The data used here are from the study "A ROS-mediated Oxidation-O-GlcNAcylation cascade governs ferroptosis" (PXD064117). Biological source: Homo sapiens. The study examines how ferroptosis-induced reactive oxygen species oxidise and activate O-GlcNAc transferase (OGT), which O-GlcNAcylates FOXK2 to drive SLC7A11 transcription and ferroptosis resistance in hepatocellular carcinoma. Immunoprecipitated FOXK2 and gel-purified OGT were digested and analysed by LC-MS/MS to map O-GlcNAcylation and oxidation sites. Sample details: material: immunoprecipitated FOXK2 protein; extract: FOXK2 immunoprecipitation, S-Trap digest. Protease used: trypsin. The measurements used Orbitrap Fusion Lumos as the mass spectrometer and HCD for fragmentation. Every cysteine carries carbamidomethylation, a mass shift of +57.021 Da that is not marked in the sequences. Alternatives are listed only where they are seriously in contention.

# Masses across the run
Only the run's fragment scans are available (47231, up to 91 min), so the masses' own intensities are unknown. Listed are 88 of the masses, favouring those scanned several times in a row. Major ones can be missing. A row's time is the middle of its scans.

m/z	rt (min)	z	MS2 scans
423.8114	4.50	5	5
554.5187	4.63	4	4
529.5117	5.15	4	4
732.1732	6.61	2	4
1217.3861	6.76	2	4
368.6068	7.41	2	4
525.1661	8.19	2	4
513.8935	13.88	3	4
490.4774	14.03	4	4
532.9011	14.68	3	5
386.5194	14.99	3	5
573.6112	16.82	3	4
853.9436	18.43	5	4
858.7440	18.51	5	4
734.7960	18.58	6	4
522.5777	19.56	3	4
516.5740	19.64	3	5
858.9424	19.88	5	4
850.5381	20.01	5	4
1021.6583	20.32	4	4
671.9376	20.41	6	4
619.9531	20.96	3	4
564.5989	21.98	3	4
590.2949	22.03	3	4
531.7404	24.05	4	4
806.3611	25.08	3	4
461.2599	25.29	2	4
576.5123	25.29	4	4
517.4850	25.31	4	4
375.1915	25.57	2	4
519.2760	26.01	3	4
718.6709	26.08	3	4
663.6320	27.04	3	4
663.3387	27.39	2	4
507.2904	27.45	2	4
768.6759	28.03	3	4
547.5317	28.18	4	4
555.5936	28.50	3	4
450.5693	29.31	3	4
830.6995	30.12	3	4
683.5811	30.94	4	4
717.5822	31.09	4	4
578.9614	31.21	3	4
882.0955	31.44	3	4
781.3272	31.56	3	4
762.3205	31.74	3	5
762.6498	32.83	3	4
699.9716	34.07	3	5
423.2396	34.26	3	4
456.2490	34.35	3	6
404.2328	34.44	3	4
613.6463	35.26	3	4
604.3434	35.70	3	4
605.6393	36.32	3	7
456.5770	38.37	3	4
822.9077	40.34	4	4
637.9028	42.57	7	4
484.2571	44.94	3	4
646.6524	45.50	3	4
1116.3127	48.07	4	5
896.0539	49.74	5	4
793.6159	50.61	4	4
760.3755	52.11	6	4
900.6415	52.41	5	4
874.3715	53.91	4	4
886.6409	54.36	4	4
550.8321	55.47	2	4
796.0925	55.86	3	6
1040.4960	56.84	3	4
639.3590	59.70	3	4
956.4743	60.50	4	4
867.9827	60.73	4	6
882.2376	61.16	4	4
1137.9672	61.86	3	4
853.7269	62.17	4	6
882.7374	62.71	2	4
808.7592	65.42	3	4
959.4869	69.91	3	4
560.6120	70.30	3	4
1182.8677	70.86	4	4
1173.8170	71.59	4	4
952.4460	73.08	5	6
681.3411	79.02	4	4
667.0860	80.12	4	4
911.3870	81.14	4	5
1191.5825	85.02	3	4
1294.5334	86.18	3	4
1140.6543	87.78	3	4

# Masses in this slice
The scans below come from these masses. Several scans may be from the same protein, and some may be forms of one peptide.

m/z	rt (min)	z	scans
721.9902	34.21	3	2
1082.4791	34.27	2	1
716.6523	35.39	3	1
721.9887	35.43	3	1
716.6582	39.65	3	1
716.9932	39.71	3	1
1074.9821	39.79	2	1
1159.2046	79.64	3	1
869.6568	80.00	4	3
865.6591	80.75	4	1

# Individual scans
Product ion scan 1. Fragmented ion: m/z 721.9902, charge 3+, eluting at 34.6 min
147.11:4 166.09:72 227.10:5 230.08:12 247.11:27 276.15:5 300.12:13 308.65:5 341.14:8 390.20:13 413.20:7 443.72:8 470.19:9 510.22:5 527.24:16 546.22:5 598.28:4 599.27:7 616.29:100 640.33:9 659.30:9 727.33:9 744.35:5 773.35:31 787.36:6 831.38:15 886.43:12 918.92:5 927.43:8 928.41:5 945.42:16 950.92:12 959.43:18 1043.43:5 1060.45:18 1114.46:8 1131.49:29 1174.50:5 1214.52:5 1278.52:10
Assignment: VM[Oxidation]PSDLNLM[Oxidation]ADNSQPENEK, 0.99
From: Forkhead box protein K2 (FOXK2, Q01167)
Labelled peaks: y5 = 616.29; b7 = 773.35; y10 = 1131.49; b2 = 247.11; y17++ = 959.43; y9 = 1060.45; y8 = 945.42; int(PSDLN) = 527.24; y7 = 831.38; int(PSD) = 300.12; y3 = 390.20; b8 = 886.43; y17-NH3++ = 950.92; y11 = 1278.52; int(PSDLNL) = 640.33; y6-NH3 = 727.33; b6 = 659.30; int(PENE) = 470.19; int(PEN) = 341.14; y10-NH3 = 1114.46; y17-CH4SO++ = 927.43; y5-NH3 = 599.27; int(PSDL) = 413.20; y5++ = 308.65; y6 = 744.35; y9-NH3 = 1043.43; b5 = 546.22; int(PE) = 227.10; y2 = 276.15; y11-CH4SO = 1214.52; y5-H2O = 598.28; y1 = 147.11

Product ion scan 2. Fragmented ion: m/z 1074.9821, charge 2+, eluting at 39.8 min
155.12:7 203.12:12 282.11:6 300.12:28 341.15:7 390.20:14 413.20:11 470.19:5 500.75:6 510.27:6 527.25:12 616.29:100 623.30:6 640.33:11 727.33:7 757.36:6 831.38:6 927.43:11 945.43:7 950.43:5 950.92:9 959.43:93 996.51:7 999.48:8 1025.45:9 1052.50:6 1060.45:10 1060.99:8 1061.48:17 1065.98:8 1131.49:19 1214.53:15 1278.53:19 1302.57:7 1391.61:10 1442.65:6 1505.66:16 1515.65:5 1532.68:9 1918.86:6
Assignment: VMPSDLNLM[Oxidation]ADNSQPENEK as its M+1 isotope, 0.99
From: Forkhead box protein K2 (FOXK2, Q01167)
Labelled peaks: y5 = 616.29; y17++ = 959.43; int(PSD) = 300.12; y11 = 1278.53; y10 = 1131.49; y13 = 1505.66; y11-CH4SO = 1214.53; y3 = 390.20; int(PSDLN) = 527.25; a2 = 203.12; y17-CH4SO++ = 927.43; int(PSDLNL) = 640.33; int(PSDL) = 413.20; y12 = 1391.61; y9 = 1060.45; b14 = 1532.68; y17-NH3++ = 950.92; precursor-NH3++ = 1065.98; y8 = 945.43; y6-NH3 = 727.33; int(PEN) = 341.15; y7 = 831.38; int(PSD-H2O) = 282.11; b7 = 757.36; int(PENE) = 470.19; y17-H2O++ = 950.43; b14-NH3 = 1515.65

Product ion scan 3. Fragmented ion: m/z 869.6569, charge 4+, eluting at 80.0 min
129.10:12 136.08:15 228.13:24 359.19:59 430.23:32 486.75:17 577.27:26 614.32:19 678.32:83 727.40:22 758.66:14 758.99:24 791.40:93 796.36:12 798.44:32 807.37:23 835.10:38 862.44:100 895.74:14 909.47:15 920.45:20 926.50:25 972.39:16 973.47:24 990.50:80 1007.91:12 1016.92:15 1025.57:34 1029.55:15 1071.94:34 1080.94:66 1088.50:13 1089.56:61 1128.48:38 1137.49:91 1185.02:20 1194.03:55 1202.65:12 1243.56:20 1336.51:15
Assignment: EASGGDS[Phospho]PKDDSKPPYSYAQLIVQAITM[Oxidation]APDK, 0.55; else EAS[Phospho]GGDSPKDDSKPPYSYAQLIVQAITM[Oxidation]APDK, 0.20; else EASGGDSPKDDS[Phospho]KPPYSYAQLIVQAITM[Oxidation]APDK, 0.05
From: Forkhead box protein K2 (FOXK2, Q01167), if the peptide is right
Labelled peaks for the leading candidate: y8 = 862.44; y7 = 791.40; b21++ = 1137.49; y6 = 678.32; y9 = 990.50; b20++ = 1080.94; y10 = 1089.56; y3 = 359.19; b22++ = 1194.03; b21-H2O++ = 1128.48; y10-CH4SO = 1025.57; b20-H2O++ = 1071.94; y8-CH4SO = 798.44; y4 = 430.23; y5 = 577.27; y9-CH4SO = 926.50; int(VQ) = 228.13; y9-NH3 = 973.47; b21+++ iso1 = 758.99; y7-CH4SO = 727.40; b22-H2O++ = 1185.02; b23++ = 1243.56; y6-CH4SO = 614.32; y9-H2O++ = 486.75; b18-H2O++ = 972.39; b19++ = 1016.92; b13-H2O = 1336.51; immonium Y = 136.08; b21+++ = 758.66; b25+++ = 895.74; b21-H3PO4++ = 1088.50; y11 = 1202.65; b19-H2O++ = 1007.91; b22+++ = 796.36; y1-H2O = 129.10

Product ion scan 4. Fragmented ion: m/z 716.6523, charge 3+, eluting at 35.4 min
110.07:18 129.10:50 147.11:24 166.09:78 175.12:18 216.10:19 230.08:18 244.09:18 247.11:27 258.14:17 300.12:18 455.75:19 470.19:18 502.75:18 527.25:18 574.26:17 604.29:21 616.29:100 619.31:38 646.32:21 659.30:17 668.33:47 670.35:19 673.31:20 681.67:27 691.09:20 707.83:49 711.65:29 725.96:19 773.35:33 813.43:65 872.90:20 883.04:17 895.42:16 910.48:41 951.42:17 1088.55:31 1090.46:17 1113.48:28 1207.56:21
Against scan 1, the neutral mass is about 16.01 Da lighter. The peaks in common include that scan's b2, b6, b7, y1 and y5. Moved by the same mass, divided by the ion's charge: that scan's y17++ to 951.42.
Assignment: VM[Oxidation]PSDLNLMADNSQPENEK, 0.70
From: Forkhead box protein K2 (FOXK2, Q01167), if the peptide is right
Labelled peaks: y5 = 616.29; y1-H2O = 129.10; b7 = 773.35; y10-H2O = 1113.48; b2 = 247.11; y1 = 147.11; int(PSD) = 300.12; int(PSDLN) = 527.25; int(PENE) = 470.19; y17++ = 951.42; y2-H2O = 258.14; b6 = 659.30

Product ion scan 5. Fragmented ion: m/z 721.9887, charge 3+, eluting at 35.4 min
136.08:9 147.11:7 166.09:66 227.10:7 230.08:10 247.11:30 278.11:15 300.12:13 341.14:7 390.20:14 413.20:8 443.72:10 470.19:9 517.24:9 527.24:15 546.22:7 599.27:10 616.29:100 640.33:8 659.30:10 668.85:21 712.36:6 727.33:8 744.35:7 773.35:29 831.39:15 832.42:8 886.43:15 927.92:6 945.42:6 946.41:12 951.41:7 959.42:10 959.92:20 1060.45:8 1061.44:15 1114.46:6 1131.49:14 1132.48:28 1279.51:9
The same precursor as scan 1. Recurring here: that scan's y3, y5, y6, y7, y8, y9, y10 and y17++.
Assignment: VM[Oxidation]PSDLNLM[Oxidation]ADNSQPENEK, 0.99
From: Forkhead box protein K2 (FOXK2, Q01167)
Labelled peaks: y5 = 616.29; b2 = 247.11; b7 = 773.35; y17++ iso1 = 959.92; y7 = 831.39; int(PSDLN) = 527.24; b8 = 886.43; y10 = 1131.49; y3 = 390.20; int(PSD) = 300.12; y5-NH3 = 599.27; b6 = 659.30; y17++ = 959.42; int(PENE) = 470.19; y6-NH3 = 727.33; y9 = 1060.45; int(PSDL) = 413.20; int(PSDLNL) = 640.33; b5 = 546.22; int(PEN) = 341.14; int(PE) = 227.10; y6 = 744.35; y1 = 147.11; y10-NH3 = 1114.46; y8 = 945.42

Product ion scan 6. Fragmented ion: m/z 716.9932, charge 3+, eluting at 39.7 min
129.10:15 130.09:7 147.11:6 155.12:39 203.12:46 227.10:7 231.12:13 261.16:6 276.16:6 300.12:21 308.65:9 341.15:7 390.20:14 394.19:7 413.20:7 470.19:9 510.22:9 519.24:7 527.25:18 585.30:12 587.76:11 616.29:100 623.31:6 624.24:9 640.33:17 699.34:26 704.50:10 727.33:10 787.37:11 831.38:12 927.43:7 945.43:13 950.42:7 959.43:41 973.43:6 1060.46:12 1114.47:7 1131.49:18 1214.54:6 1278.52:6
Assignment: VMPSDLNLM[Oxidation]ADNSQPENEK as its M+1 isotope, 0.99
From: Forkhead box protein K2 (FOXK2, Q01167)
Labelled peaks: y5 = 616.29; a2 = 203.12; y17++ = 959.43; int(PSD) = 300.12; int(PSDLN) = 527.25; y10 = 1131.49; int(PSDLNL) = 640.33; y1-H2O = 129.10; y3 = 390.20; y8 = 945.43; b2 = 231.12; y7 = 831.38; y9 = 1060.46; y6-NH3 = 727.33; int(PENE) = 470.19; y5++ = 308.65; int(PEN) = 341.15; int(PE) = 227.10; y10-NH3 = 1114.47; int(PSDL) = 413.20; y17-H2O++ = 950.42; y4 = 519.24; y17-CH4SO++ = 927.43; y1-NH3 = 130.09; y11 = 1278.52; y1 = 147.11; y2 = 276.16; y11-CH4SO = 1214.54

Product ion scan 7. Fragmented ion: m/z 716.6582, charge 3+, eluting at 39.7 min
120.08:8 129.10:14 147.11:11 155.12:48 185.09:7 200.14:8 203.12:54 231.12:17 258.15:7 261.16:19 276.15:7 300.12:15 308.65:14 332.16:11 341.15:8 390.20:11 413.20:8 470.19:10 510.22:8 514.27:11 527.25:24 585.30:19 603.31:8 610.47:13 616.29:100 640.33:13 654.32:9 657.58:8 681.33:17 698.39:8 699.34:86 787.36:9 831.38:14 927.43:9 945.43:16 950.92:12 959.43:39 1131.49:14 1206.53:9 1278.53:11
Relative to scan 5, the neutral mass is about 15.99 Da lighter. The peaks in common include that scan's y1, y3, y5, y7, y8, y10 and y17++. Moved by the same mass: scan 5's b2 to 231.12.
Assignment: VMPSDLNLM[Oxidation]ADNSQPENEK, 0.99
From: Forkhead box protein K2 (FOXK2, Q01167)
Labelled peaks: y5 = 616.29; a2 = 203.12; y17++ = 959.43; int(PSDLN) = 527.25; b2 = 231.12; y8 = 945.43; int(PSD) = 300.12; y1-H2O = 129.10; y7 = 831.38; y10 = 1131.49; y5++ = 308.65; int(PSDLNL) = 640.33; y17-NH3++ = 950.92; y11 = 1278.53; y3 = 390.20; y1 = 147.11; int(PENE) = 470.19; y17-CH4SO++ = 927.43; int(PSDL) = 413.20; int(PEN) = 341.15; y2 = 276.15; int(PS) = 185.09; y2-H2O = 258.15

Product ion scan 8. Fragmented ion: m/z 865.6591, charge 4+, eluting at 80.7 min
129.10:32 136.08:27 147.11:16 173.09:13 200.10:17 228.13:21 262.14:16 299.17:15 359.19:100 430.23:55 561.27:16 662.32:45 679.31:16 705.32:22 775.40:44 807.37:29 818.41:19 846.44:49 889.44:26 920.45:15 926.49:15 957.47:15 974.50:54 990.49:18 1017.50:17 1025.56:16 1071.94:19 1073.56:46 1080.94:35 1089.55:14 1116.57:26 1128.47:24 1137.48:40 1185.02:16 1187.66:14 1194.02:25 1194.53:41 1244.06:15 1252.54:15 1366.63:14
Assignment: EASGGDS[Phospho]PKDDSKPPYSYAQLIVQAITMAPDK, 0.45; else EAS[Phospho]GGDSPKDDSKPPYSYAQLIVQAITMAPDK, 0.15; else EASGGDSPKDDS[Phospho]KPPYSYAQLIVQAITMAPDK, 0.10; else EASGGDSPKDDSKPPYS[Phospho]YAQLIVQAITMAPDK, 0.05
From: Forkhead box protein K2 (FOXK2, Q01167), if the peptide is right
Labelled peaks for the leading candidate: y3 = 359.19; y4 = 430.23; y9 = 974.50; y8 = 846.44; y10 = 1073.56; y6 = 662.32; y7 = 775.40; b22++ iso1 = 1194.53; b21++ = 1137.48; b20++ = 1080.94; y1-H2O = 129.10; immonium Y = 136.08; b22++ = 1194.02; b21-H2O++ = 1128.47; int(VQ) = 228.13; b20-H2O++ = 1071.94; int(AQ) = 200.10; y2 = 262.14; y1 = 147.11; int(PPYSYA) = 679.31; b22-H2O++ = 1185.02; y5 = 561.27; int(VQA) = 299.17; y9-NH3 = 957.47; a2 = 173.09

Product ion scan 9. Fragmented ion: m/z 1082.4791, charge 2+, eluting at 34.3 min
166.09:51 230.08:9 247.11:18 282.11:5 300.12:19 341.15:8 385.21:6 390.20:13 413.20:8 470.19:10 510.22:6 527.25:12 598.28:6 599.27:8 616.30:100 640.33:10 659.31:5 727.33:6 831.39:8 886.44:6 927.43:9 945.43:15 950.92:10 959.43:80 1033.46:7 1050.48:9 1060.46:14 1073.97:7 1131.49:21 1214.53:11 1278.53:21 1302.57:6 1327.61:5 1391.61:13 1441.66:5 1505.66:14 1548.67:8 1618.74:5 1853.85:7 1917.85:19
Same neutral mass as scan 5, at another charge. The peaks in common include that scan's b8, y3, y5, y7, y8, y9, y10 and y17++.
Assignment: VM[Oxidation]PSDLNLM[Oxidation]ADNSQPENEK, 0.99
From: Forkhead box protein K2 (FOXK2, Q01167)
Labelled peaks: y5 = 616.30; y17++ = 959.43; y10 = 1131.49; y11 = 1278.53; y17 = 1917.85; int(PSD) = 300.12; b2 = 247.11; y8 = 945.43; y13 = 1505.66; y9 = 1060.46; y3 = 390.20; y12 = 1391.61; int(PSDLN) = 527.25; y11-CH4SO = 1214.53; y17-NH3++ = 950.92; int(PSDLNL) = 640.33; int(PENE) = 470.19; precursor-CH4SO++ = 1050.48; y17-CH4SO++ = 927.43; y5-NH3 = 599.27; b14 = 1548.67; y7 = 831.39; int(PSDL) = 413.20; int(PEN) = 341.15; precursor-NH3++ = 1073.97; b9 = 1033.46; y17-CH4SO = 1853.85; y5-H2O = 598.28; b8 = 886.44; y6-NH3 = 727.33; b6 = 659.31; y14 = 1618.74; y13-CH4SO = 1441.66; int(PSD-H2O) = 282.11; y12-CH4SO = 1327.61

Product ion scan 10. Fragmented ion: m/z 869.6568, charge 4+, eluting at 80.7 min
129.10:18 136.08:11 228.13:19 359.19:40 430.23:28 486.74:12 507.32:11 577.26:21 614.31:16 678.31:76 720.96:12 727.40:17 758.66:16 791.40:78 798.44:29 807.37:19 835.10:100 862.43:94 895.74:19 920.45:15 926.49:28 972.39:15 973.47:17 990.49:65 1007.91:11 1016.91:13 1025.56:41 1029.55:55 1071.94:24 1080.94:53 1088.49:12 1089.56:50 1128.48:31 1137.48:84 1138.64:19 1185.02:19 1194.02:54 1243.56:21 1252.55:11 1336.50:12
Assignment: EASGGDS[Phospho]PKDDSKPPYSYAQLIVQAITM[Oxidation]APDK, 0.50; else EAS[Phospho]GGDSPKDDSKPPYSYAQLIVQAITM[Oxidation]APDK, 0.20; else EASGGDSPKDDS[Phospho]KPPYSYAQLIVQAITM[Oxidation]APDK, 0.10
From: Forkhead box protein K2 (FOXK2, Q01167), if the peptide is right
Labelled peaks for the leading candidate: y8 = 862.43; b21++ = 1137.48; y7 = 791.40; y6 = 678.31; y9 = 990.49; b22++ = 1194.02; b20++ = 1080.94; y10 = 1089.56; y10-CH4SO = 1025.56; y3 = 359.19; b21-H2O++ = 1128.48; y8-CH4SO = 798.44; y9-CH4SO = 926.49; y4 = 430.23; b20-H2O++ = 1071.94; b23++ = 1243.56; y5 = 577.26; y11-CH4SO = 1138.64; b22-H2O++ = 1185.02; b25+++ = 895.74; int(VQ) = 228.13; y1-H2O = 129.10; y9-NH3 = 973.47; y7-CH4SO = 727.40; y6-CH4SO = 614.31; b21+++ = 758.66; b18-H2O++ = 972.39; b19++ = 1016.91; y9-H2O++ = 486.74; b20+++ = 720.96; b21-H3PO4++ = 1088.49; b13-H2O = 1336.50; immonium Y = 136.08; b19-H2O++ = 1007.91

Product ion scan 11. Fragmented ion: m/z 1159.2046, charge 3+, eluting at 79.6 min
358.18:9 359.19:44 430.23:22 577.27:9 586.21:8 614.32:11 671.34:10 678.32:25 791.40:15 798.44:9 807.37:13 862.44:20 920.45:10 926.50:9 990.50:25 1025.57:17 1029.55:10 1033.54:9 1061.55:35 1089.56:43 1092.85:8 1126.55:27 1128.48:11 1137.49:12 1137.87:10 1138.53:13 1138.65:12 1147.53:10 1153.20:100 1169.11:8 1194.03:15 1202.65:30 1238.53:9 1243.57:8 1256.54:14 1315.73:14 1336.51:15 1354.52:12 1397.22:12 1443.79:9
Assignment: EASGGDS[Phospho]PKDDSKPPYSYAQLIVQAITM[Oxidation]APDK, 0.70; else EAS[Phospho]GGDSPKDDSKPPYSYAQLIVQAITM[Oxidation]APDK, 0.15
From: Forkhead box protein K2 (FOXK2, Q01167)
Labelled peaks for the leading candidate: precursor-H2O+++ = 1153.20; y3 = 359.19; y10 = 1089.56; y19++ = 1061.55; y11 = 1202.65; precursor-H3PO4+++ = 1126.55; y6 = 678.32; y9 = 990.50; y4 = 430.23; y8 = 862.44; y10-CH4SO = 1025.57; b13-H2O = 1336.51; b22++ = 1194.03; y7 = 791.40; b13-H3PO4 = 1256.54; y12 = 1315.73; b21++ = 1137.49; b13 = 1354.52; y11-CH4SO = 1138.65; b21-H2O++ = 1128.48; y6-CH4SO = 614.32; y19-CH4SO++ = 1029.55; precursor-CH4SO+++ = 1137.87; int(PKDDSK) = 671.34; int(PPY) = 358.18; y5 = 577.27; y13 = 1443.79; y9-CH4SO = 926.50; y8-CH4SO = 798.44; b23++ = 1243.57; b7-H3PO4 = 586.21; y21++ = 1169.11

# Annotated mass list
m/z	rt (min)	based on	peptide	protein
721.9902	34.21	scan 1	VM[Oxidation]PSDLNLM[Oxidation]ADNSQPENEK	FOXK2
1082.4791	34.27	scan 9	VM[Oxidation]PSDLNLM[Oxidation]ADNSQPENEK	FOXK2
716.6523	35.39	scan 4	VM[Oxidation]PSDLNLMADNSQPENEK (uncertain)	FOXK2, if the peptide is right
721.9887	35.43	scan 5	VM[Oxidation]PSDLNLM[Oxidation]ADNSQPENEK	FOXK2
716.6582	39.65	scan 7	VMPSDLNLM[Oxidation]ADNSQPENEK	FOXK2
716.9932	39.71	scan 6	VMPSDLNLM[Oxidation]ADNSQPENEK as its M+1 isotope	FOXK2
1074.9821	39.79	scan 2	VMPSDLNLM[Oxidation]ADNSQPENEK as its M+1 isotope	FOXK2
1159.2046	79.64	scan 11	EASGGDS[Phospho]PKDDSKPPYSYAQLIVQAITM[Oxidation]APDK (site uncertain)	FOXK2
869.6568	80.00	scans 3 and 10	EASGGDS[Phospho]PKDDSKPPYSYAQLIVQAITM[Oxidation]APDK (uncertain)	FOXK2, if the peptide is right
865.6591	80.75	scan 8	EASGGDS[Phospho]PKDDSKPPYSYAQLIVQAITMAPDK (only a guess)	FOXK2, if the peptide is right

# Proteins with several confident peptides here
- Scans 1, 2, 5, 6, 7, 9 and 11: 2 peptides of Forkhead box protein K2 (FOXK2, Q01167). These scans cover residues 227-277 of its 660 residues. Scans 3, 4, 8 and 10 may belong here too.